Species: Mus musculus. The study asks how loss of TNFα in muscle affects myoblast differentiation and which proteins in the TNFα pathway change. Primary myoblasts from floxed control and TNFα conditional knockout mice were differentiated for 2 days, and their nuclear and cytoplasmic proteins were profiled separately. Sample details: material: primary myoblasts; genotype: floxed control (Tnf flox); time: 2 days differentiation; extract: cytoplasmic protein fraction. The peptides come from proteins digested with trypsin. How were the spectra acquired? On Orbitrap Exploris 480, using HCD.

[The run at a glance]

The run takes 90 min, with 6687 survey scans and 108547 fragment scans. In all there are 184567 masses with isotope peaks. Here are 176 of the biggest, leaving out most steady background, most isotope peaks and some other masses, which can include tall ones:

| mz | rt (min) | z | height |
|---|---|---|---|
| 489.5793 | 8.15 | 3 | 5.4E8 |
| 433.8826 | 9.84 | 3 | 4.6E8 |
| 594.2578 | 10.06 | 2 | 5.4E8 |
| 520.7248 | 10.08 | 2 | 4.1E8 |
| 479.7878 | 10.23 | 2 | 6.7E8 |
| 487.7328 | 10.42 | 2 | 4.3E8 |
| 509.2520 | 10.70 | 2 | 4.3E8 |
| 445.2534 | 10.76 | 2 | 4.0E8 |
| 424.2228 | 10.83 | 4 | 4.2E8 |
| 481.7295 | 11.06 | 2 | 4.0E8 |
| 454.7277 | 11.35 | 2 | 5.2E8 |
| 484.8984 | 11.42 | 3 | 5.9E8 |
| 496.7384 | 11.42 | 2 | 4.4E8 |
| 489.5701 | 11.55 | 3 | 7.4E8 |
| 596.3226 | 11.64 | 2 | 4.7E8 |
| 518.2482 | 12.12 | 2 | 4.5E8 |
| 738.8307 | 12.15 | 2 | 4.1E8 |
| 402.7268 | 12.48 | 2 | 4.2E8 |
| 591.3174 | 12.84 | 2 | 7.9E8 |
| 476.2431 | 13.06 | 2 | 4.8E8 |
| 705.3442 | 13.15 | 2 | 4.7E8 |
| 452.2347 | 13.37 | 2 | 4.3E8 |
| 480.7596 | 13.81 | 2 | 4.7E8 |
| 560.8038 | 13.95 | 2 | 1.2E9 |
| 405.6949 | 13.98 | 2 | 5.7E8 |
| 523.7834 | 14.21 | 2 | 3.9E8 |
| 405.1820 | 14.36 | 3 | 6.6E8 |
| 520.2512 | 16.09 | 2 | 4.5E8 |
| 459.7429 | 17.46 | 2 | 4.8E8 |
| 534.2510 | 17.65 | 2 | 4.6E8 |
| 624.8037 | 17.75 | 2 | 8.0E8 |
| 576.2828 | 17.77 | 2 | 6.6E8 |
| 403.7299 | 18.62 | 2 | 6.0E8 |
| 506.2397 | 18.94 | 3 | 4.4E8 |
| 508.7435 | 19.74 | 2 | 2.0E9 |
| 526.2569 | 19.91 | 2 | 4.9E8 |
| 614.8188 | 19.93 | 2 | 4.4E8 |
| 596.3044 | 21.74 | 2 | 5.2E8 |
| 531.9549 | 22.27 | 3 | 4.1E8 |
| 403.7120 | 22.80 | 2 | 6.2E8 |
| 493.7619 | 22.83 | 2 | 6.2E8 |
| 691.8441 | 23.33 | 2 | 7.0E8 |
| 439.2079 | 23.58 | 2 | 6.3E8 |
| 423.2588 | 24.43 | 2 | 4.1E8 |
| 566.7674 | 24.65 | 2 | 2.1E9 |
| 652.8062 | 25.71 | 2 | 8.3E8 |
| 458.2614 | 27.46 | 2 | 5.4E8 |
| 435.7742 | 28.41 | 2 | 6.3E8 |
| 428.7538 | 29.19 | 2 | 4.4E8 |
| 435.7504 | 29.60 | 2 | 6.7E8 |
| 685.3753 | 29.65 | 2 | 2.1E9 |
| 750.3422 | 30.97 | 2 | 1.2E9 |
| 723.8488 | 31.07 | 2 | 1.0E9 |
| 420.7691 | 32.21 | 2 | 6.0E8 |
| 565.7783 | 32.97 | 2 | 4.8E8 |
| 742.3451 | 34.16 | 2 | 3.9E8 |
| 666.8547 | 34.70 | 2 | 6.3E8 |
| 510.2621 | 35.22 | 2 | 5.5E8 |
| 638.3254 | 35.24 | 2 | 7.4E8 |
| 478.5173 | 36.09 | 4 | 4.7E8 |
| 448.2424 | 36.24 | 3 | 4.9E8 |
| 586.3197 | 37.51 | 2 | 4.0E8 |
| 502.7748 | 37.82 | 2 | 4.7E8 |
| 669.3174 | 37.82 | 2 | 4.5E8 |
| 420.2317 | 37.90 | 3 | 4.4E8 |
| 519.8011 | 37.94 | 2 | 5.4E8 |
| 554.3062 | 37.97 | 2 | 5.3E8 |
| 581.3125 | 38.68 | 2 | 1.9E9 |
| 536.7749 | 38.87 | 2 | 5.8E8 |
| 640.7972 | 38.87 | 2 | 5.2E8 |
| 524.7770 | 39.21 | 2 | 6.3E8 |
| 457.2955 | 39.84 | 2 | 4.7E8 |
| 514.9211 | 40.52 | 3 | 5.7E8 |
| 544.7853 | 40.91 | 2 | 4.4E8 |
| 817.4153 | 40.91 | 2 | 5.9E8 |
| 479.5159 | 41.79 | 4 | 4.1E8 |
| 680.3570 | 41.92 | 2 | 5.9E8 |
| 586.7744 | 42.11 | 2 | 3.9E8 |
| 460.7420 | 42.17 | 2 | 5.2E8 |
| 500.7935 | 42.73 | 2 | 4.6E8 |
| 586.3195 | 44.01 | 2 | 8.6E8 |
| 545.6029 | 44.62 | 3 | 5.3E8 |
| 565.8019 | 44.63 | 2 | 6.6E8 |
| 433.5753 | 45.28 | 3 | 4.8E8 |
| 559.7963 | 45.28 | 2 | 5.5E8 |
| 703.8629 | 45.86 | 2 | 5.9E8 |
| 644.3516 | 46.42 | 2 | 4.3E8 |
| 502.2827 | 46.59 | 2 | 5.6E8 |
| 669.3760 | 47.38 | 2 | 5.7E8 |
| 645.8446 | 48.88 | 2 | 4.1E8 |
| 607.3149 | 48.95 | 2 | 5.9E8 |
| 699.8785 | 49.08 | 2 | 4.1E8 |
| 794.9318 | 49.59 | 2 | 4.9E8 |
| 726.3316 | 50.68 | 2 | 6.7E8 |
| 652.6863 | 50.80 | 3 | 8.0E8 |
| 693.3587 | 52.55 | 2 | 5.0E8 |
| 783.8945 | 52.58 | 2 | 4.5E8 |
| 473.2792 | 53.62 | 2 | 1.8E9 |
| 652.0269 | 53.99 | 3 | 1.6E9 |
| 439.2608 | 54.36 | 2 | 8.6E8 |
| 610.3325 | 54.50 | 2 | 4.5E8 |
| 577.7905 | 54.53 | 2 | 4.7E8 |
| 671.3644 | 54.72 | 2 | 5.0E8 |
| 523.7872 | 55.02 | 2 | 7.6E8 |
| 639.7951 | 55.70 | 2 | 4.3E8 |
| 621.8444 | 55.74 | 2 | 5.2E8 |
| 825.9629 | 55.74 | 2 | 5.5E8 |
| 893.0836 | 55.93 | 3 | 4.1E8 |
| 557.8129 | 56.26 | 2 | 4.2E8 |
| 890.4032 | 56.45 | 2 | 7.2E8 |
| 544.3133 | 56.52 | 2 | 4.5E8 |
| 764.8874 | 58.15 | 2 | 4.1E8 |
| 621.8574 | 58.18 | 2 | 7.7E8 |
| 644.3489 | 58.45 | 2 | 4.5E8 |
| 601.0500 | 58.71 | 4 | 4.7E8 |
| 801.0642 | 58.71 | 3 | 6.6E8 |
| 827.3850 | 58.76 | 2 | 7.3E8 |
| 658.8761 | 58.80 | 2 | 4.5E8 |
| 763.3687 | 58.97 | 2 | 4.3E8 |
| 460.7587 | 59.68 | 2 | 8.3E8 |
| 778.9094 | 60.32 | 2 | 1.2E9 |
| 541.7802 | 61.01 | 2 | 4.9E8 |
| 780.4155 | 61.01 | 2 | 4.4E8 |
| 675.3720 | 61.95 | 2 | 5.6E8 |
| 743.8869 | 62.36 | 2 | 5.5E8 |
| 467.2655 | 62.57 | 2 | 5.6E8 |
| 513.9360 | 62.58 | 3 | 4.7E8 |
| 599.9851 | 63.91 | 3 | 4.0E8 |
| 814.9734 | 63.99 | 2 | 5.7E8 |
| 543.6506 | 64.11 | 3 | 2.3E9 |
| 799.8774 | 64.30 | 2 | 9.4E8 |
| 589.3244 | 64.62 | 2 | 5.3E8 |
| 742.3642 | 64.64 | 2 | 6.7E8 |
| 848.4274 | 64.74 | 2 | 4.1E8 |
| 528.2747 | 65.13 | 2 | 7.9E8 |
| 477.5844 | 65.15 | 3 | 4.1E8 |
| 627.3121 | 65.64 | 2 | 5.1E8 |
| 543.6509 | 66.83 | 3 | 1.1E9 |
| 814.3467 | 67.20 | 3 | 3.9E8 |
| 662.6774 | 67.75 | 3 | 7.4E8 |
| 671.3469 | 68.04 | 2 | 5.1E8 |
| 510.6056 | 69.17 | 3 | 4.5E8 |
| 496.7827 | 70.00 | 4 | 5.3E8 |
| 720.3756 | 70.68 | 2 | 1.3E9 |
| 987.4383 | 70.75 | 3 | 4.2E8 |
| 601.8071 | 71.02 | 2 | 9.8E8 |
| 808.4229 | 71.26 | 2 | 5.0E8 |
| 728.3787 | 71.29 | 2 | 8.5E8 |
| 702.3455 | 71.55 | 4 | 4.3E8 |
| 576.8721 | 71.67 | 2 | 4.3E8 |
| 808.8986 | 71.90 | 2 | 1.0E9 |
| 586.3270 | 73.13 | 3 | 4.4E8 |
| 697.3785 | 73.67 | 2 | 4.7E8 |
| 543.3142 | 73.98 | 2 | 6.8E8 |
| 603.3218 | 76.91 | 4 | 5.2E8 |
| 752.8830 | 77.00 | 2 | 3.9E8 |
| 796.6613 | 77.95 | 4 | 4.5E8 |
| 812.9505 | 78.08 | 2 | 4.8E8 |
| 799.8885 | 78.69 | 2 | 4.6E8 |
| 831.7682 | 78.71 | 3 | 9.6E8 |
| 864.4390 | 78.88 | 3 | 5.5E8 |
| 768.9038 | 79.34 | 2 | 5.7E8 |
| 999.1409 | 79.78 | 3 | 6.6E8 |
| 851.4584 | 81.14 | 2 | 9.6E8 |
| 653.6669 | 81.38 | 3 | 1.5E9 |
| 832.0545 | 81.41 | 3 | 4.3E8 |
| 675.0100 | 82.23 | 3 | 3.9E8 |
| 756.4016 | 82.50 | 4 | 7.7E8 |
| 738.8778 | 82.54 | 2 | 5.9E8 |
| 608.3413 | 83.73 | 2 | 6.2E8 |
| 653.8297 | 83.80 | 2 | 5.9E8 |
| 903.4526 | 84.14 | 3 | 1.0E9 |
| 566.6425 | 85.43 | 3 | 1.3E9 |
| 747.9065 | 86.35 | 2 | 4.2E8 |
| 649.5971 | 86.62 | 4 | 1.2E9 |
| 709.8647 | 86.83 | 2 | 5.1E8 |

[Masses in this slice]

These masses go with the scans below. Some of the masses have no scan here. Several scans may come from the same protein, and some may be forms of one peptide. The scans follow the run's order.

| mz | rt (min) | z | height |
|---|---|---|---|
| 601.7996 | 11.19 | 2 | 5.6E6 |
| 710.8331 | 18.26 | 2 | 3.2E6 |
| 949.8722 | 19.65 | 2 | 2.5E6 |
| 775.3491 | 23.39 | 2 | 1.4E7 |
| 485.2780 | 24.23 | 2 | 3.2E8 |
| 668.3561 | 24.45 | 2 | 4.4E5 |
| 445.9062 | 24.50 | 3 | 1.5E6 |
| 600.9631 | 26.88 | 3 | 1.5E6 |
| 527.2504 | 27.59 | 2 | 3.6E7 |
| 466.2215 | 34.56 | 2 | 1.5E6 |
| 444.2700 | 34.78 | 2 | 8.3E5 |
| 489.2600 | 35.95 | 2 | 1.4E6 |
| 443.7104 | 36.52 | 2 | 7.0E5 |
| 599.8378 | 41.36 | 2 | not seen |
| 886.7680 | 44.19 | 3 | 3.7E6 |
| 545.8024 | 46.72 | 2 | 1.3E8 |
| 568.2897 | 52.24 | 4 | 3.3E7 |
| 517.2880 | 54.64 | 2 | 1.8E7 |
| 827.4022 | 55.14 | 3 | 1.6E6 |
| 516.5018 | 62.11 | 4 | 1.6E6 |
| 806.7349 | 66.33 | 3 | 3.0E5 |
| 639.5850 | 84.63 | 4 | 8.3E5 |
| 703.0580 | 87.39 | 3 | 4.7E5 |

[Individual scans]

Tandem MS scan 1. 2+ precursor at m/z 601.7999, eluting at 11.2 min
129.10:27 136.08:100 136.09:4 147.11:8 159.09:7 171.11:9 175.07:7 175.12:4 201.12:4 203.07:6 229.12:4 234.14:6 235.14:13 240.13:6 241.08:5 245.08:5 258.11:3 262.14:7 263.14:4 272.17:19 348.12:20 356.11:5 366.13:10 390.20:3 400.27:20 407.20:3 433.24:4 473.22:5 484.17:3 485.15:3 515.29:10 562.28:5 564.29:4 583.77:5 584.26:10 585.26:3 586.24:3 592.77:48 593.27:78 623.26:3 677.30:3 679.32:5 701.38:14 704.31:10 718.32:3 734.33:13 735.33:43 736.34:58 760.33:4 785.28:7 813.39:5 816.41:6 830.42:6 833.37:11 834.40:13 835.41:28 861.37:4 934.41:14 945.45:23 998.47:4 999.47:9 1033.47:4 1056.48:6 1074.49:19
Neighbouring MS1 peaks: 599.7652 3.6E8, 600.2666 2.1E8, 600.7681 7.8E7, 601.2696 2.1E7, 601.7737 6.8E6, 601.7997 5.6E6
Peptide: KEETDPLQDK - 90%
Protein: Protein FAM210A (Fam210a, Q8BGY7)
Annotation:
129.10	y(1)-H2O
147.11	y(1)
240.13	b(2)-H2O
262.14	y(2)
390.20	y(3)
407.20	b(7)²⁺
473.22	y(8)²⁺
585.26	b(5)-H2O
586.24	b(5)-NH3
813.39	b(7)
816.41	y(7)
945.45	y(8)
1056.48	b(9)
1074.49	y(9)

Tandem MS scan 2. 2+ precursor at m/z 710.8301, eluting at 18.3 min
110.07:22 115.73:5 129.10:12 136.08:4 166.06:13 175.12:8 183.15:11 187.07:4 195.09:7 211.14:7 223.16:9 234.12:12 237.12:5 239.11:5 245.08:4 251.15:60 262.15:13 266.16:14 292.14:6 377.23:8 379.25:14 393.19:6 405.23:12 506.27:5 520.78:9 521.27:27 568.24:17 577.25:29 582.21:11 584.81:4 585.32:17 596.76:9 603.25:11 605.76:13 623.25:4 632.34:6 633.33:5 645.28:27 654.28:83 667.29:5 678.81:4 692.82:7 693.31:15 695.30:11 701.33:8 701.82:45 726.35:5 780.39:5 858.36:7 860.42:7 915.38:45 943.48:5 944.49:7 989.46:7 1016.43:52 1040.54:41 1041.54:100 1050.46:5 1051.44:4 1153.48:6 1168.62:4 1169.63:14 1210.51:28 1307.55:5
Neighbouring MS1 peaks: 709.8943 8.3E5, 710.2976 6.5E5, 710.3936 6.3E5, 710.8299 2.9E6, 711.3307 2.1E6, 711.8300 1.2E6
Peptide: LPGHTGYLSC[+57.0215]C[+57.0215]R - 99%
Protein: Guanine nucleotide-binding protein G(I)/G(S)/G(T) subunit beta-2 (Gnb2, P62880) (or a close relative)
Annotation:
110.07	immonium H
136.08	immonium Y
175.12	y(1)
183.15	a(2)
195.09	int(GH)
211.14	b(2)
239.11	int(HT)
292.14	int(PGH)
377.23	a(4)
393.19	int(PGHT)
405.23	b(4)
506.27	b(5)
568.24	y(9)-H2O²⁺
577.25	y(9)²⁺
582.21	y(4)
596.76	y(10)-H2O²⁺
605.76	y(10)²⁺
645.28	y(11)-H2O²⁺
654.28	y(11)²⁺
695.30	y(5)
701.82	parent-H2O²⁺
726.35	b(7)
858.36	y(6)
915.38	y(7)
1016.43	y(8)
1153.48	y(9)
1210.51	y(10)
1307.55	y(11)

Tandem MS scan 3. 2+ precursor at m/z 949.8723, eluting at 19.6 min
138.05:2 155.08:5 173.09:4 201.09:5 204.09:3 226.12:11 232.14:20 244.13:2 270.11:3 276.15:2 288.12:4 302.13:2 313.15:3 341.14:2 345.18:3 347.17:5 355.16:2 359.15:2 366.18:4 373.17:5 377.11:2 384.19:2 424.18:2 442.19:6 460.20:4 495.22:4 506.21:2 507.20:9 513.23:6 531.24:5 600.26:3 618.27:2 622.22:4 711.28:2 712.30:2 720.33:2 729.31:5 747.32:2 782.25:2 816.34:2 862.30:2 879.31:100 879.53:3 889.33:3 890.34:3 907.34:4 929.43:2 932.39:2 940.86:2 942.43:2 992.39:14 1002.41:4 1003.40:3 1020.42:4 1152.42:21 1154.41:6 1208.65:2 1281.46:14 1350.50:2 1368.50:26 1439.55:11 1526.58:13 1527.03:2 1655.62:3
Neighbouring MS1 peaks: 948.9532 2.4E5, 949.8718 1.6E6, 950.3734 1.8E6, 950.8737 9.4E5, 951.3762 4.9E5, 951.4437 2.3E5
Peptide: no reliable match

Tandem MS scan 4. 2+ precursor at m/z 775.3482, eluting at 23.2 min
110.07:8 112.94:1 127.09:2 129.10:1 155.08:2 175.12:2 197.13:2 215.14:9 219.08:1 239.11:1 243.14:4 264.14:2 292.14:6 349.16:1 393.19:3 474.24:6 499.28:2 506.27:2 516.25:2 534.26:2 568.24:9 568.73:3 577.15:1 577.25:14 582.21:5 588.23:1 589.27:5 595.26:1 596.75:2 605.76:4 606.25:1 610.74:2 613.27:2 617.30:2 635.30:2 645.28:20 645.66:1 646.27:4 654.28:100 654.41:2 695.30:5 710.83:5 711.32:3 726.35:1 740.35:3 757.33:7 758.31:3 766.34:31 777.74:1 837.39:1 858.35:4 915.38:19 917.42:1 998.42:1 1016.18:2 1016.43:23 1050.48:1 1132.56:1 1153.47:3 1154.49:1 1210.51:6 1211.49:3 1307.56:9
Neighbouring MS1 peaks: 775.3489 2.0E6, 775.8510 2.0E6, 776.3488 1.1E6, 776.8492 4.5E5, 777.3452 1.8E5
Compared with scan 2, the neutral mass is about 129.04 Da heavier. Shared peaks include that scan's y(7), y(8), y(9), y(9)²⁺, y(10), y(10)²⁺, y(11) and y(11)²⁺. Moved by the same mass: scan 2's b(4) to 534.26 (b(5) here), b(5) to 635.30 (b(6) here).
Peptide: ELPGHTGYLSC[+57.0215]C[+57.0215]R - 99%
Protein: Guanine nucleotide-binding protein G(I)/G(S)/G(T) subunit beta-2 (Gnb2, P62880) (or a close relative)
Annotation:
110.07	immonium H
127.09	int(PG-CO)
155.08	int(PG)
175.12	y(1)
215.14	a(2)
239.11	int(HT)
243.14	b(2)
292.14	int(PGH)
393.19	int(PGHT)
516.25	b(5)-H2O
534.26	b(5)
568.24	y(9)-H2O²⁺
568.73	y(9)-NH3²⁺
577.25	y(9)²⁺
582.21	y(4)
596.75	y(10)-H2O²⁺
605.76	y(10)²⁺
617.30	b(6)-H2O
635.30	b(6)
645.28	y(11)-H2O²⁺
654.28	y(11)²⁺
695.30	y(5)
710.83	y(12)²⁺
766.34	parent-H2O²⁺
837.39	b(8)-H2O
858.35	y(6)
915.38	y(7)
998.42	y(8)-H2O
1016.43	y(8)
1153.47	y(9)
1210.51	y(10)
1307.56	y(11)

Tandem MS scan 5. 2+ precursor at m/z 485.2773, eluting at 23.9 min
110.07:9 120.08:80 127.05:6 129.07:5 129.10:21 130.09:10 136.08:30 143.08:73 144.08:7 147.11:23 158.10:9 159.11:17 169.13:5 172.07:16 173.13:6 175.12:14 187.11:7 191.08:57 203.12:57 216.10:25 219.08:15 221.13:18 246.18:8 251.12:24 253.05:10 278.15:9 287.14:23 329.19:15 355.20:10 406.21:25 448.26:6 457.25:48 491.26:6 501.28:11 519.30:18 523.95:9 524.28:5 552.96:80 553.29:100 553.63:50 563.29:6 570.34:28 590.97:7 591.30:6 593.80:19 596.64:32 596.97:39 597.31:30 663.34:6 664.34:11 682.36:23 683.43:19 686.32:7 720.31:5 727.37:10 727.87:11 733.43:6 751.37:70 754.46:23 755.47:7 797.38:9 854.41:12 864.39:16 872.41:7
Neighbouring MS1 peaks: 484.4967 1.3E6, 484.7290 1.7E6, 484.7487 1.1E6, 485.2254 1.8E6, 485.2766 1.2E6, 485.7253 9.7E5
Peptide: TNALLPANR - 90%
Protein: RNA polymerase II-associated protein 3 (Rpap3, Q9D706)
Annotation:
158.10	y(1)-NH3
175.12	y(1)
216.10	b(2)
287.14	b(3)
457.25	y(4)
570.34	y(5)
683.43	y(6)
754.46	y(7)
Likely interfering peptide: SMSTDGLMK/2 at m/z 485.23, with y(1) 147.11, b(2) 219.08, y(2) 278.15, y(4) 448.26, y(5) 563.29, y(6) 664.34, y(7) 751.37

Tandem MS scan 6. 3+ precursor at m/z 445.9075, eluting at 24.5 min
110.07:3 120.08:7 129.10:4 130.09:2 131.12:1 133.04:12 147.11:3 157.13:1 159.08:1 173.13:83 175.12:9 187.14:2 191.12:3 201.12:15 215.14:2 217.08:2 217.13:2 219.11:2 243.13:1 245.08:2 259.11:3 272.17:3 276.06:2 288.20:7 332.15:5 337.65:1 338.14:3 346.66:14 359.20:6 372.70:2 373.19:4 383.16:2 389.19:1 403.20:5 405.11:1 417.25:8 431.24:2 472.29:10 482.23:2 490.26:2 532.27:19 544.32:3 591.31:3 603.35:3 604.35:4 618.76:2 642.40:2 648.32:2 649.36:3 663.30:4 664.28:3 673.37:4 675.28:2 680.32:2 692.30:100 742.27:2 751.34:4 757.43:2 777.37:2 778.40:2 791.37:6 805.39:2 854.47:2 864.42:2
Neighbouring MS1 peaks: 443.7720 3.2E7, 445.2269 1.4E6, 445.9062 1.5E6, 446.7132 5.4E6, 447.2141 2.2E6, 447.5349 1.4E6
Peptide: VGTHSPN[+0.9840]GLLSPR - 85%
Protein: Palmitoyl thioesterase CPT1C (Cpt1c, Q8BGD5)
Annotation:
110.07	immonium H
129.10	a(2)
175.12	y(1)
272.17	y(2)
359.20	y(3)
472.29	y(4)
482.23	b(5)
642.40	y(6)
751.34	b(8)
757.43	y(7)
854.47	y(8)
864.42	b(9)

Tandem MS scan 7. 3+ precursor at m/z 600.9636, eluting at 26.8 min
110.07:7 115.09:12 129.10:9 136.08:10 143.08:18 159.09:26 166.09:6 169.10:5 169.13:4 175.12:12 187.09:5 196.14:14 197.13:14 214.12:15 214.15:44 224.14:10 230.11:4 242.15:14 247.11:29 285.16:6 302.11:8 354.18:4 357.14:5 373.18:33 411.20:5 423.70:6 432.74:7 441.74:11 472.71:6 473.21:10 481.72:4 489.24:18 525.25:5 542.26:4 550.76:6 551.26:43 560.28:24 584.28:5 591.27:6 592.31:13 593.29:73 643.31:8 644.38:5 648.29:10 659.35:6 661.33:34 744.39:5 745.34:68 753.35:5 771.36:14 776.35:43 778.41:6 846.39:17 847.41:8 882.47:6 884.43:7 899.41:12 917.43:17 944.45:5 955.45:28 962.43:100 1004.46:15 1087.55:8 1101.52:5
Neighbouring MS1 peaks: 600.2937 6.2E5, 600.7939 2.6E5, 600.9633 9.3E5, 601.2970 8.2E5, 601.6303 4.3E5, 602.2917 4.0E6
Peptide: AAAASAAEAGIATPGTEGER - 99%
Protein: a variant or close relative of 26S proteasome non-ATPase regulatory subunit 4 (Psmd4, O35226)
Annotation:
115.09	a(2)
143.08	b(2)
175.12	y(1)
214.12	b(3)
230.11	int(AAS)
242.15	int(AGI)
285.16	b(4)
354.18	b(5)-H2O
373.18	y(7)²⁺
423.70	y(8)²⁺
473.21	y(4)-NH3
591.27	y(5)
643.31	b(8)
648.29	y(6)
745.34	y(7)
753.35	b(10)-H2O
771.36	b(10)
846.39	y(8)
884.43	b(11)
899.41	y(9)-H2O
917.43	y(9)
1087.55	y(11)

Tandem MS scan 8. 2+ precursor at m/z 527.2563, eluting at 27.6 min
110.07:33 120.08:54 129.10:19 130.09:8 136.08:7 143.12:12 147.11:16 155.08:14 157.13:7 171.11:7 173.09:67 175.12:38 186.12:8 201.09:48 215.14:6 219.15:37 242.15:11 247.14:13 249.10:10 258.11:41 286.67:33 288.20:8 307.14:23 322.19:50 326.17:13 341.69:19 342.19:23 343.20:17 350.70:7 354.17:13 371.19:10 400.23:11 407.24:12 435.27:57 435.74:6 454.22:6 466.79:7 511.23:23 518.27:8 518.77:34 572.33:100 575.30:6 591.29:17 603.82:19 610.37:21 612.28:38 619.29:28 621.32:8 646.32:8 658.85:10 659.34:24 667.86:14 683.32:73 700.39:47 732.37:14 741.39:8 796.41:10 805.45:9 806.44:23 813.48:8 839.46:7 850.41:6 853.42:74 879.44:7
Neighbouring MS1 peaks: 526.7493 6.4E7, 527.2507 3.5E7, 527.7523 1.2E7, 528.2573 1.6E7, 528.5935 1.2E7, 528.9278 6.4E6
Peptide: AEGLATGFC[+57.0215]K - 99%
Protein: Elongator complex protein 6 (Elp6, Q8BK75)
Annotation:
120.08	immonium F
129.10	y(1)-H2O
130.09	y(1)-NH3
147.11	y(1)
173.09	a(2)
201.09	b(2)
242.15	int(GLA)
258.11	b(3)
307.14	y(2)
343.20	a(4)
371.19	b(4)
454.22	y(3)
511.23	y(4)
612.28	y(5)
683.32	y(6)
796.41	y(7)
853.42	y(8)

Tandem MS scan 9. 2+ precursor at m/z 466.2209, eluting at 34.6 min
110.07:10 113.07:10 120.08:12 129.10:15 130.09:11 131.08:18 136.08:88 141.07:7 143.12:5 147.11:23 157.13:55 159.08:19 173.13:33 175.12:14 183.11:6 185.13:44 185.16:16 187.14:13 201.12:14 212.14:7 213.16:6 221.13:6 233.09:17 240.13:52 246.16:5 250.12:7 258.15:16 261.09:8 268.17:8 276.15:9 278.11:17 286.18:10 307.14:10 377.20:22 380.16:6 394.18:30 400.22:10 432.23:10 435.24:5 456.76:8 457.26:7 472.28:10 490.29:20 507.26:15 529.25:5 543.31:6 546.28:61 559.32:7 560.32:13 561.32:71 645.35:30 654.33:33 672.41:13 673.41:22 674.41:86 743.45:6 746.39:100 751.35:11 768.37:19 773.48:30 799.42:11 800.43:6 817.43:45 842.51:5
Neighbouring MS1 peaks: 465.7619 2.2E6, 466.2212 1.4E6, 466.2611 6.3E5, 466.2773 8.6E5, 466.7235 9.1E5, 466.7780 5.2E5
Peptide: YNFLSC[+57.0215]K - 99%
Protein: Palmitoyl thioesterase CPT1C (Cpt1c, Q8BGD5)
Annotation:
120.08	immonium F
129.10	y(1)-H2O
130.09	y(1)-NH3
136.08	immonium Y
147.11	y(1)
250.12	a(2)
261.09	b(2)-NH3
278.11	b(2)
307.14	y(2)
394.18	y(3)
507.26	y(4)
654.33	y(5)
751.35	y(6)-NH3
768.37	y(6)
Likely interfering peptide: LATVNWAR/2 at m/z 465.76, with y(1) 175.12, b(2) 185.13, y(2) 246.16, b(3) 286.18, y(3) 432.23, y(4) 546.28, y(5) 645.35, y(6) 746.39, y(7) 817.43

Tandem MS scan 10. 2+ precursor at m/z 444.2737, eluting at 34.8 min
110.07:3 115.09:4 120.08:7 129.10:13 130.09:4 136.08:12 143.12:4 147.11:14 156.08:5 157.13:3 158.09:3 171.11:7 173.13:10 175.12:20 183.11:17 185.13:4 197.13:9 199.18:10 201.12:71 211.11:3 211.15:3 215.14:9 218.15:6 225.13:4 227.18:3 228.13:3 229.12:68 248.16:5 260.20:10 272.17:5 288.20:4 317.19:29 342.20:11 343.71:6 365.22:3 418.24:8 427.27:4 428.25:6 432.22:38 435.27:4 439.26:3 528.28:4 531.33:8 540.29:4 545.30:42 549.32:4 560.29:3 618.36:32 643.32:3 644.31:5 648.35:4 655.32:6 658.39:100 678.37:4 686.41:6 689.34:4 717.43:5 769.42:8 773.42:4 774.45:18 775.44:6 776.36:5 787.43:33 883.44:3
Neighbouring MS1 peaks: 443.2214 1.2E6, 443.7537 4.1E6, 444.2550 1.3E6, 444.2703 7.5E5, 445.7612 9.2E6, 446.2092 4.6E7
Peptide: LGVSLTAAR - 90%
Protein: Elongator complex protein 6 (Elp6, Q8BK75)
Annotation:
143.12	a(2)
158.09	y(1)-NH3
171.11	b(2)
175.12	y(1)
317.19	y(3)
418.24	y(4)
435.27	parent-H2O²⁺
531.33	y(5)
618.36	y(6)
717.43	y(7)
774.45	y(8)
Likely interfering peptide: VELLDAAR/2 at m/z 443.75, with b(2) 229.12, b(3) 342.20, y(4) 432.22, y(5) 545.30, y(6) 658.39, y(7) 787.43

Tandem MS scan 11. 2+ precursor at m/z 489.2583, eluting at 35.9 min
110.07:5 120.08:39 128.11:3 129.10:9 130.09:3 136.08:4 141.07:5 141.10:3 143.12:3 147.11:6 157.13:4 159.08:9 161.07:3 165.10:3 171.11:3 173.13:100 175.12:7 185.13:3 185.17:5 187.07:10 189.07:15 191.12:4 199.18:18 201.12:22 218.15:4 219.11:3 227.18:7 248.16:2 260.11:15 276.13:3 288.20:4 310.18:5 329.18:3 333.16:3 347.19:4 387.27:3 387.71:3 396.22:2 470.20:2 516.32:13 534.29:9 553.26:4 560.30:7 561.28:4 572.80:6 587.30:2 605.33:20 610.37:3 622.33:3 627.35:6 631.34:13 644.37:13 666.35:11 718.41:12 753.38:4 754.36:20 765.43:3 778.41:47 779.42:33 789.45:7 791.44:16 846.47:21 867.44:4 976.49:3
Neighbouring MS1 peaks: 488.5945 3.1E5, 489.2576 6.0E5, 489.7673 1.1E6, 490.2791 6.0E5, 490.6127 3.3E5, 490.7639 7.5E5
Peptide: MGALASQATK - 99%
Protein: 26S proteasome non-ATPase regulatory subunit 4 (Psmd4, O35226)
Annotation:
129.10	y(1)-H2O
130.09	y(1)-NH3
147.11	y(1)
161.07	a(2)
189.07	b(2)
248.16	y(2)
260.11	b(3)
534.29	y(5)
605.33	y(6)
718.41	y(7)
789.45	y(8)
846.47	y(9)

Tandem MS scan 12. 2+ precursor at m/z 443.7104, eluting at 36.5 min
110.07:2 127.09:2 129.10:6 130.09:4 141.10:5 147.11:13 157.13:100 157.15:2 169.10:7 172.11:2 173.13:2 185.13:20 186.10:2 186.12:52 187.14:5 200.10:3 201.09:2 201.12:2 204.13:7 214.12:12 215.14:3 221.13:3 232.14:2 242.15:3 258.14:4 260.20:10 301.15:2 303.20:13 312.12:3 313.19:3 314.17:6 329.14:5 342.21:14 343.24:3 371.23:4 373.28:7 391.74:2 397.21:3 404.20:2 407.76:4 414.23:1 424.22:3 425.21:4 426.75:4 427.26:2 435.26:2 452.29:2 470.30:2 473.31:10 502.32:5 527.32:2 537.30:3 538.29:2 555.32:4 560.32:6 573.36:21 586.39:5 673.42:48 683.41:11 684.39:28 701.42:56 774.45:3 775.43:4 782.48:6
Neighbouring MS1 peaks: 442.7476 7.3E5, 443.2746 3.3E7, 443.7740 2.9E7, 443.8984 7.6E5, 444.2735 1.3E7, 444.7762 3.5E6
Peptide: unidentified
Several fragments fit a peptide of similar m/z: NVSIGIVGK/2 at m/z 443.77, with y(1) 147.11, y(2) 204.13, b(2) 214.12, b(3) 301.15, y(3) 303.20, b(4) 414.23, y(5) 473.31, y(6) 586.39, y(7) 673.42, b(7) 683.41

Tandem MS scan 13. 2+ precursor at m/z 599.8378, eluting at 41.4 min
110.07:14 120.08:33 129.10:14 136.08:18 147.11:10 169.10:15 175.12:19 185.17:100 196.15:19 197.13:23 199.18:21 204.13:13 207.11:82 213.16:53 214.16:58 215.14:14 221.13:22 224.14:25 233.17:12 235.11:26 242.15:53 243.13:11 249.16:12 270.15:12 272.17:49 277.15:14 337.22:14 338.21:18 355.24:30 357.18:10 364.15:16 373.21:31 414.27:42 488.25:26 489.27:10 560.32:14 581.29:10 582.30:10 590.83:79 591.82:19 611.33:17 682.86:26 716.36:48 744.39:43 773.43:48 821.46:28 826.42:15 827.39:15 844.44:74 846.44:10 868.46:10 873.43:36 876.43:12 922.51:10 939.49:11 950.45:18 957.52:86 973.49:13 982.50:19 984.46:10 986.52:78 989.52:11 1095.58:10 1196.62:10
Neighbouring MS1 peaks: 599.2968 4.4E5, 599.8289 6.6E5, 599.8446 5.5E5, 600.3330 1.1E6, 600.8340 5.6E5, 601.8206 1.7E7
Peptide: VILESQDPLGK - 99%
Protein: tRNA pseudouridine synthase-like 1 (Pusl1, A2ADA5)
Annotation:
129.10	y(1)-H2O
147.11	y(1)
185.17	a(2)
204.13	y(2)
213.16	b(2)
414.27	y(4)
590.83	parent-H2O²⁺
744.39	y(7)
873.43	y(8)
986.52	y(9)
Likely interfering peptide: SFEAPATINSASLHPEK/3 at m/z 600.30, with b(2) 235.11, b(3) 364.15, y(3) 373.21, y(9) 982.50, y(10) 1095.58, y(11) 1196.62

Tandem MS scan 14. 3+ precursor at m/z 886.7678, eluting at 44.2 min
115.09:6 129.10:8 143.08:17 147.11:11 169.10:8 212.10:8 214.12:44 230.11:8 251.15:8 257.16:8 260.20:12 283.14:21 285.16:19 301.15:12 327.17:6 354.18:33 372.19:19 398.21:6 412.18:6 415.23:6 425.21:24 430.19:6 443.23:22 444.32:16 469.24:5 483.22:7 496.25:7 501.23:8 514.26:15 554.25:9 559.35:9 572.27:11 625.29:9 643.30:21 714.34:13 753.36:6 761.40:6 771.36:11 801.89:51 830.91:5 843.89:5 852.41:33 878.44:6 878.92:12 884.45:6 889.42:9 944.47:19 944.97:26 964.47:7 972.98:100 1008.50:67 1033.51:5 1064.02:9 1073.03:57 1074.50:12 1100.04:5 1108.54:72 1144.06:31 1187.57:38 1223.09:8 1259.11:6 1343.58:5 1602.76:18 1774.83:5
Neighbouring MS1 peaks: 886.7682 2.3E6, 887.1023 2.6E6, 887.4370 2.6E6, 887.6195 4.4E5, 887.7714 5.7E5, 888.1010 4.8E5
Compared with scan 7, this peptide measures about 857.41 Da heavier. Recurring here: scan 7's b(2), b(3), b(4), b(8), b(10) and b(11). Moved by the same mass, divided by the ion's charge: scan 7's y(7) to 1602.76 (y(15) here), y(7)²⁺ to 801.89 (y(15)²⁺ here), y(8)²⁺ to 852.41 (y(16)²⁺ here), y(9) to 1774.83 (y(17) here).
Peptide: AAAASAAEAGIATPGTEGERDSDDALLK - 99%
Protein: a variant or close relative of 26S proteasome non-ATPase regulatory subunit 4 (Psmd4, O35226)
Annotation:
115.09	a(2)
129.10	y(1)-H2O
143.08	b(2)
147.11	y(1)
212.10	int(AAS-H2O)
214.12	b(3)
230.11	int(AAS)
257.16	a(4)
260.20	y(2)
285.16	b(4)
301.15	int(AAAS)
327.17	int(ATPG)
354.18	b(5)-H2O
372.19	b(5)
415.23	a(6)
425.21	b(6)-H2O
443.23	b(6)
444.32	y(4)
496.25	b(7)-H2O
514.26	b(7)
559.35	y(5)
625.29	b(8)-H2O
643.30	b(8)
714.34	b(9)
753.36	y(14)²⁺
761.40	y(7)
771.36	b(10)
801.89	y(15)²⁺
843.89	y(16)-NH3²⁺
852.41	y(16)²⁺
878.92	y(17)-H2O²⁺
884.45	b(11)
944.47	y(18)²⁺
944.97	y(18)²⁺ 13C
964.47	y(19)-NH3²⁺
972.98	y(19)²⁺
1008.50	y(20)²⁺
1064.02	y(21)-H2O²⁺
1073.03	y(21)²⁺
1108.54	y(22)²⁺
1144.06	y(23)²⁺
1187.57	y(24)²⁺
1223.09	y(25)²⁺
1602.76	y(15)
1774.83	y(17)

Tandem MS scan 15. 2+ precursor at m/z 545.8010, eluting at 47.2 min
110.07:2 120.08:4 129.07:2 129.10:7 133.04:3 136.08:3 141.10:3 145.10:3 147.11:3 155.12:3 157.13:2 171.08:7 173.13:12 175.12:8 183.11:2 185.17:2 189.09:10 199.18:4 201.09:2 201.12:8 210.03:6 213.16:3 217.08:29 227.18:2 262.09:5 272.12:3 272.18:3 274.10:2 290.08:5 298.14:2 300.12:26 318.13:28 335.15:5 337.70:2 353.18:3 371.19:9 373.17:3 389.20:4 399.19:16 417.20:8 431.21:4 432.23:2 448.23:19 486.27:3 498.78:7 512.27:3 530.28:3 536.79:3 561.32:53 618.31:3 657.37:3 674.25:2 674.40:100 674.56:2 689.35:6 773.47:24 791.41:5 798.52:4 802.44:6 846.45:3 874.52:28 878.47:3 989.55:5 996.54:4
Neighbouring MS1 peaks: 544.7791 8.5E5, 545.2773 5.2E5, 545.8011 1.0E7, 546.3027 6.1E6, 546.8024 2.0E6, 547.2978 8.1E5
Peptide: TDTVIILC[+57.0215]R - 99%
Protein: Calcyclin-binding protein (Cacybp, Q9CXW3)
Annotation:
133.04	immonium C(cam)
173.13	int(TV-CO)
175.12	y(1)
183.11	int(TV-H2O)
185.17	int(VI-CO)
189.09	a(2)
199.18	int(II-CO)
201.12	int(TV)
213.16	int(VI)
217.08	b(2)
227.18	int(II)
300.12	b(3)-H2O
318.13	b(3)
335.15	y(2)
337.70	y(5)²⁺
389.20	a(4)
399.19	b(4)-H2O
417.20	b(4)
431.21	y(3)-NH3
448.23	y(3)
486.27	y(8)-H2O²⁺
512.27	b(5)-H2O
530.28	b(5)
561.32	y(4)
674.40	y(5)
773.47	y(6)
874.52	y(7)
989.55	y(8)

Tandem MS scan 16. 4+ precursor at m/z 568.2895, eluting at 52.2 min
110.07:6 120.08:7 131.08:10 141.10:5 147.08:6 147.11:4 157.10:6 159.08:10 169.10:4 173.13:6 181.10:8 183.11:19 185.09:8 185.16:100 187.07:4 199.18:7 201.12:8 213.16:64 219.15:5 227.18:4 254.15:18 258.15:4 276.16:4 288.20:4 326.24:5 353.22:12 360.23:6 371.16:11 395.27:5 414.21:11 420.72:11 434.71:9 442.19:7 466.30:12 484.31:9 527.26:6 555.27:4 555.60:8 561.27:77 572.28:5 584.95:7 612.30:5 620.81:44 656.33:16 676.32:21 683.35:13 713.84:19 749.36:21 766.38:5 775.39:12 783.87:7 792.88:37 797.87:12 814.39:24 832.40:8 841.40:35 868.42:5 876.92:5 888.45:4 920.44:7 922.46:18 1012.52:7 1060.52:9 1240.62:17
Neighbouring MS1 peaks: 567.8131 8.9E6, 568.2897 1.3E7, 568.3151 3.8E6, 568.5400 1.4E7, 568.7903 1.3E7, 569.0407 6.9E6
Peptide: no reliable match

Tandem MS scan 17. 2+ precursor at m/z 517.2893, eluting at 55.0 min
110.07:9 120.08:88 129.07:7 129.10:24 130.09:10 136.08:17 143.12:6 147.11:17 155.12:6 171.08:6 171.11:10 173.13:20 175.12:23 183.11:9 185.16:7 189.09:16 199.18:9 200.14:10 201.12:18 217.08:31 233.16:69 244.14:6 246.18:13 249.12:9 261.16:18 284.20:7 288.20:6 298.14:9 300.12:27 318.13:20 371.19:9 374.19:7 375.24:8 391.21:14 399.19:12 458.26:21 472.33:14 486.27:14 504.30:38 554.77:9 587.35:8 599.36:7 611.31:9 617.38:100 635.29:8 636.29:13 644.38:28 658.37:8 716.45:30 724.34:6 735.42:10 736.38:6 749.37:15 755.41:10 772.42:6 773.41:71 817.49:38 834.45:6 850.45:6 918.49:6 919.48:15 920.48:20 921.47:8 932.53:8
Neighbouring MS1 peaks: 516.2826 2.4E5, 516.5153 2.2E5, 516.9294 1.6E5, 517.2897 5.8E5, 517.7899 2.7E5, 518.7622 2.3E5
Compared with scan 15, this peptide measures about 57.02 Da lighter. Shared peaks include scan 15's b(2), b(3) and y(1). Shifted by that mass: scan 15's y(3) to 391.21, y(4) to 504.30, y(5) to 617.38, y(6) to 716.45, y(7) to 817.49.
Peptide: TDTVIILCR - 98%
Protein: Calcyclin-binding protein (Cacybp, Q9CXW3)
Annotation:
175.12	y(1)
189.09	a(2)
217.08	b(2)
244.14	y(4)-NH3²⁺
300.12	b(3)-H2O
318.13	b(3)
374.19	y(3)-NH3
391.21	y(3)
399.19	b(4)-H2O
458.26	y(8)-NH3²⁺
504.30	y(4)
617.38	y(5)
716.45	y(6)
817.49	y(7)
932.53	y(8)

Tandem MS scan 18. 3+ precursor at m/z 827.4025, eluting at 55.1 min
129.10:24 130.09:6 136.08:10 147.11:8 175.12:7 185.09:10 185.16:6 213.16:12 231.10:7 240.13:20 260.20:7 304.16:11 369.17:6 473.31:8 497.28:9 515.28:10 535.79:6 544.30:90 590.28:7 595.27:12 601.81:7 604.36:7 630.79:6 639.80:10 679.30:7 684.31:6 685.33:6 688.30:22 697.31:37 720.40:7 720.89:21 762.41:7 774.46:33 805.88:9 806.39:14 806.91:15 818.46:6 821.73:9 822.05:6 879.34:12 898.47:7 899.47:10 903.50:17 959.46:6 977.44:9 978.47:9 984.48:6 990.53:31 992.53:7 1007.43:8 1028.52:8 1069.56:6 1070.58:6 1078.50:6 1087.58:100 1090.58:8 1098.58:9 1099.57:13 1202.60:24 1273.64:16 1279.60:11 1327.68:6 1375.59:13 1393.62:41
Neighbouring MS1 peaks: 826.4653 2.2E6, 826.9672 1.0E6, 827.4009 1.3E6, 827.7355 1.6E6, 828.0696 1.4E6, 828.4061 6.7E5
Peptide: EKEKPSYDTEADPSEGLMNVLK - 99%
Protein: Calcyclin-binding protein (Cacybp, Q9CXW3)
Annotation:
129.10	y(1)-H2O
130.09	y(1)-NH3
136.08	immonium Y
147.11	y(1)
185.09	b(3)-H2O²⁺
185.16	int(VL-CO)
213.16	int(VL)
231.10	int(TE)
240.13	b(2)-H2O
260.20	y(2)
369.17	b(3)-H2O
473.31	y(4)
497.28	b(4)-H2O
515.28	b(4)
544.30	y(10)²⁺
595.27	b(10)-H2O²⁺
601.81	y(11)²⁺
604.36	y(5)
630.79	b(11)-H2O²⁺
639.80	b(11)²⁺
688.30	b(12)-H2O²⁺
697.31	b(12)²⁺
774.46	y(7)
821.73	parent-NH3³⁺
903.50	y(8)
959.46	b(8)-H2O
977.44	b(8)
990.53	y(9)
1069.56	y(10)-H2O
1078.50	b(9)
1087.58	y(10)
1202.60	y(11)
1273.64	y(12)
1375.59	b(12)-H2O
1393.62	b(12)

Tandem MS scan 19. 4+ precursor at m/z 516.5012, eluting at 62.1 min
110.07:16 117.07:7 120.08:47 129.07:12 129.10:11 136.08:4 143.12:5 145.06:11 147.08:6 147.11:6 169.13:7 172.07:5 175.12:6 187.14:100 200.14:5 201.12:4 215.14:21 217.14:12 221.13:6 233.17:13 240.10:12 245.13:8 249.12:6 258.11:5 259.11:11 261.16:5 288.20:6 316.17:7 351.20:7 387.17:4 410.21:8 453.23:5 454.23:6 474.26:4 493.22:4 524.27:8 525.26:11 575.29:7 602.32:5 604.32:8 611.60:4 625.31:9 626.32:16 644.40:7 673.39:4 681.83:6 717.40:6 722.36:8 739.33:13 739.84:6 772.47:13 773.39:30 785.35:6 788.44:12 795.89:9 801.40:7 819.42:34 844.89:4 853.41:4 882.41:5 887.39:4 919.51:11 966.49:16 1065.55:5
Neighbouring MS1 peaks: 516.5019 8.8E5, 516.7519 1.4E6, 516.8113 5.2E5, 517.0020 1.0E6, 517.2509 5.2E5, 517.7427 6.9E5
Peptide: TLSGNIDC[+57.0215]HVFPFSHFGK - 99%
Protein: Palmitoyl thioesterase CPT1C (Cpt1c, Q8BGD5)
Annotation:
110.07	immonium H
117.07	int(SG-CO)
120.08	immonium F
129.10	y(1)-H2O
145.06	int(SG)
147.11	y(1)
172.07	int(GN)
187.14	a(2)
201.12	int(LS)
215.14	b(2)
259.11	int(SGN)
351.20	y(3)
410.21	y(7)²⁺
493.22	y(12)³⁺
524.27	y(9)-H2O²⁺
575.29	y(5)
681.83	y(11)²⁺
722.36	y(6)
739.33	y(12)²⁺
795.89	y(13)²⁺
801.40	y(7)-H2O
819.42	y(7)
966.49	y(8)
1065.55	y(9)

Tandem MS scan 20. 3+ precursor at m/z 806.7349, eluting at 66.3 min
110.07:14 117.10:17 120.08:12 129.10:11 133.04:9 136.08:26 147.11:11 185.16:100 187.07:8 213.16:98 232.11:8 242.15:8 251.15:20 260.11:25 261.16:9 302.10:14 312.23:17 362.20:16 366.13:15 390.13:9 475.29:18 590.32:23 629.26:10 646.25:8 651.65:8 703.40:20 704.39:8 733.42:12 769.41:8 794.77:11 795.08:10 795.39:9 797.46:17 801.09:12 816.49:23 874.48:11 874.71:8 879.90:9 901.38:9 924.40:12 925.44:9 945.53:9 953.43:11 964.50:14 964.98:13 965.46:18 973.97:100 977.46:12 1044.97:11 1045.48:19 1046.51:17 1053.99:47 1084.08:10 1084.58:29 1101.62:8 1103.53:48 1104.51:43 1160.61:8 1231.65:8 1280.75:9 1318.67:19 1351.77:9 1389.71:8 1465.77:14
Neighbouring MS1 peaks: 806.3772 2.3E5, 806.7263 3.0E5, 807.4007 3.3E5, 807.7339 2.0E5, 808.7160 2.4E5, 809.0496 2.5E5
Peptide: LVVC[+57.0215]PSC[+57.0215]HFSANTEILDLSQK - 99%
Protein: Probable proline--tRNA ligase, mitochondrial (Pars2, Q8CFI5)
Annotation:
110.07	immonium H
120.08	immonium F
129.10	y(1)-H2O
133.04	immonium C(cam)
147.11	y(1)
185.16	a(2)
213.16	b(2)
232.11	int(VC[+57.0215]-CO)
260.11	int(VC[+57.0215])
312.23	b(3)
362.20	y(3)
475.29	y(4)
590.32	y(5)
703.40	y(6)
816.49	y(7)
925.44	y(16)²⁺
945.53	y(8)
953.43	b(8)
965.46	y(17)-NH3²⁺
973.97	y(17)²⁺
1044.97	y(18)-H2O²⁺
1045.48	y(18)-NH3²⁺
1053.99	y(18)²⁺
1103.53	y(19)²⁺
1160.61	y(10)
1231.65	y(11)
1318.67	y(12)
1465.77	y(13)

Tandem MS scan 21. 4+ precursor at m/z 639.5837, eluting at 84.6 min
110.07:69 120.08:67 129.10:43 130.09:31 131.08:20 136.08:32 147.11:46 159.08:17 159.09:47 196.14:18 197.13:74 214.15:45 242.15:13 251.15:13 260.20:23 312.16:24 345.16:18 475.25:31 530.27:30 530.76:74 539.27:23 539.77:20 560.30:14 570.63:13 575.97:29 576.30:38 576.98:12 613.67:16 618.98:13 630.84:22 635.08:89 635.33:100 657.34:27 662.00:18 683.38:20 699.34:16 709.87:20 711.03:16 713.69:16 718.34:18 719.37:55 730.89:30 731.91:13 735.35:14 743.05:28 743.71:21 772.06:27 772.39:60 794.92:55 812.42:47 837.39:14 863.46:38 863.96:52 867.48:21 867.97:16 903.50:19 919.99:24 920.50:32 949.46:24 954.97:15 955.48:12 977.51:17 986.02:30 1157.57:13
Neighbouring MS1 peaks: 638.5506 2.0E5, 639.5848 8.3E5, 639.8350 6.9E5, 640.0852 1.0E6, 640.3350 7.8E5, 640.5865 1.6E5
Peptide: QLSAWMLHGLLLDQHEEFFIK - 99%
Protein: Gamma-tubulin complex component 4 (Tubgcp4, Q9D4F8)
Annotation:
110.07	immonium H
120.08	immonium F
129.10	y(1)-H2O
130.09	y(1)-NH3
131.08	int(SA-CO)
147.11	y(1)
159.08	int(SA)
159.09	immonium W
214.15	a(2)
242.15	b(2)
251.15	int(LH)
260.20	y(2)
312.16	b(3)-NH3
345.16	int(SAW)
475.25	y(7)²⁺
530.27	y(8)-H2O²⁺
530.76	y(8)-NH3²⁺
539.27	y(8)²⁺
560.30	b(10)-H2O²⁺
575.97	y(14)³⁺
576.30	y(14)³⁺ 13C
613.67	y(15)³⁺
635.08	parent-H2O⁴⁺
635.33	parent-NH3⁴⁺
657.34	y(16)³⁺
683.38	y(5)
699.34	b(6)-H2O
709.87	y(11)²⁺
719.37	y(17)³⁺
730.89	b(13)-H2O²⁺
743.05	y(18)³⁺
772.06	y(19)³⁺
772.39	y(19)³⁺ 13C
794.92	y(13)²⁺
812.42	y(6)
863.46	y(14)²⁺
863.96	y(14)²⁺ 13C
919.99	y(15)²⁺
949.46	y(7)
1157.57	y(19)²⁺

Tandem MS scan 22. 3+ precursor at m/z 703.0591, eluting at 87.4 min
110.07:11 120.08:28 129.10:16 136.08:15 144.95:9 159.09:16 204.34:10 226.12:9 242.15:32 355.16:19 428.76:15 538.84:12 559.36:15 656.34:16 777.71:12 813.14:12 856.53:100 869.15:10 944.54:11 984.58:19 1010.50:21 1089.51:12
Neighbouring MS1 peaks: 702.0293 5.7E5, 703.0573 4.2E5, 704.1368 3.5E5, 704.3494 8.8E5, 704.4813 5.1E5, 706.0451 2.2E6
Peptide: LQWDLPEQIQPSISLALR - 90%
Protein: Palmitoyl thioesterase CPT1C (Cpt1c, Q8BGD5)
Annotation:
159.09	immonium W
242.15	b(2)
355.16	int(PEQ)
428.76	y(8)²⁺
559.36	y(5)
656.34	b(5)
856.53	y(8)
984.58	y(9)
1010.50	b(8)

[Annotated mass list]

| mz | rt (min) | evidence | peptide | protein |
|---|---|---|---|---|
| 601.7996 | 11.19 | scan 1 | KEETDPLQDK | Fam210a |
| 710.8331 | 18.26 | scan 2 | LPGHTGYLSC[+57.0215]C[+57.0215]R | Gnb2 (or a close relative) |
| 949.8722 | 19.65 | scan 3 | unknown | - |
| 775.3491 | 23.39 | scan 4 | ELPGHTGYLSC[+57.0215]C[+57.0215]R | Gnb2 (or a close relative) |
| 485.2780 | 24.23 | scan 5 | TNALLPANR | Rpap3 |
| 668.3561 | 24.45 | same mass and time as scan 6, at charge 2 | VGTHSPN[+0.9840]GLLSPR | Cpt1c |
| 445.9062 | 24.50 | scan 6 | VGTHSPN[+0.9840]GLLSPR | Cpt1c |
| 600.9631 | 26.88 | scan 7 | AAAASAAEAGIATPGTEGER | a variant or close relative of Psmd4 |
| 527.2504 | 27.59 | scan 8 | AEGLATGFC[+57.0215]K | Elp6 |
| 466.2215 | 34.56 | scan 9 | YNFLSC[+57.0215]K | Cpt1c |
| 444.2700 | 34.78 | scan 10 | LGVSLTAAR | Elp6 |
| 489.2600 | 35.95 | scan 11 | MGALASQATK | Psmd4 |
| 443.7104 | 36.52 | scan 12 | unknown | - |
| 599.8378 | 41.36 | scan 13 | VILESQDPLGK | Pusl1 |
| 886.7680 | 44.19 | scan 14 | AAAASAAEAGIATPGTEGERDSDDALLK | a variant or close relative of Psmd4 |
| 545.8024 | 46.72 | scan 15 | TDTVIILC[+57.0215]R | Cacybp |
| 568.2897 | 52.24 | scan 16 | unknown | - |
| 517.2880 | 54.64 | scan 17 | TDTVIILCR | Cacybp |
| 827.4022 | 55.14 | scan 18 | EKEKPSYDTEADPSEGLMNVLK | Cacybp |
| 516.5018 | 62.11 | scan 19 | TLSGNIDC[+57.0215]HVFPFSHFGK | Cpt1c |
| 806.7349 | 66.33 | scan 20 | LVVC[+57.0215]PSC[+57.0215]HFSANTEILDLSQK | Pars2 |
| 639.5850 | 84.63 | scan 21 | QLSAWMLHGLLLDQHEEFFIK | Tubgcp4 |
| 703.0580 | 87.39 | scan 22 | LQWDLPEQIQPSISLALR | Cpt1c |

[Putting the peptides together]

- Scans 2 and 4: 2 peptides of Guanine nucleotide-binding protein G(I)/G(S)/G(T) subunit beta-2 (Gnb2, P62880). These scans cover residues 138-150 of its 340 residues. Each could also come from a close relative.
- Scans 6, 9, 19 and 22: 4 peptides of Palmitoyl thioesterase CPT1C (Cpt1c, Q8BGD5). These scans cover residues 343-355, 514-531, 535-552 and 779-785 of its 798 residues.
- Scans 7, 11 and 14: 3 peptides of 26S proteasome non-ATPase regulatory subunit 4 (Psmd4, O35226) or of its close relatives.
- Scans 8 and 10: 2 peptides of Elongator complex protein 6 (Elp6, Q8BK75). These scans cover residues 68-76 and 210-219 of its 266 residues.
- Scans 15, 17 and 18: 2 peptides of Calcyclin-binding protein (Cacybp, Q9CXW3). These scans cover residues 148-156 and 176-197 of its 229 residues.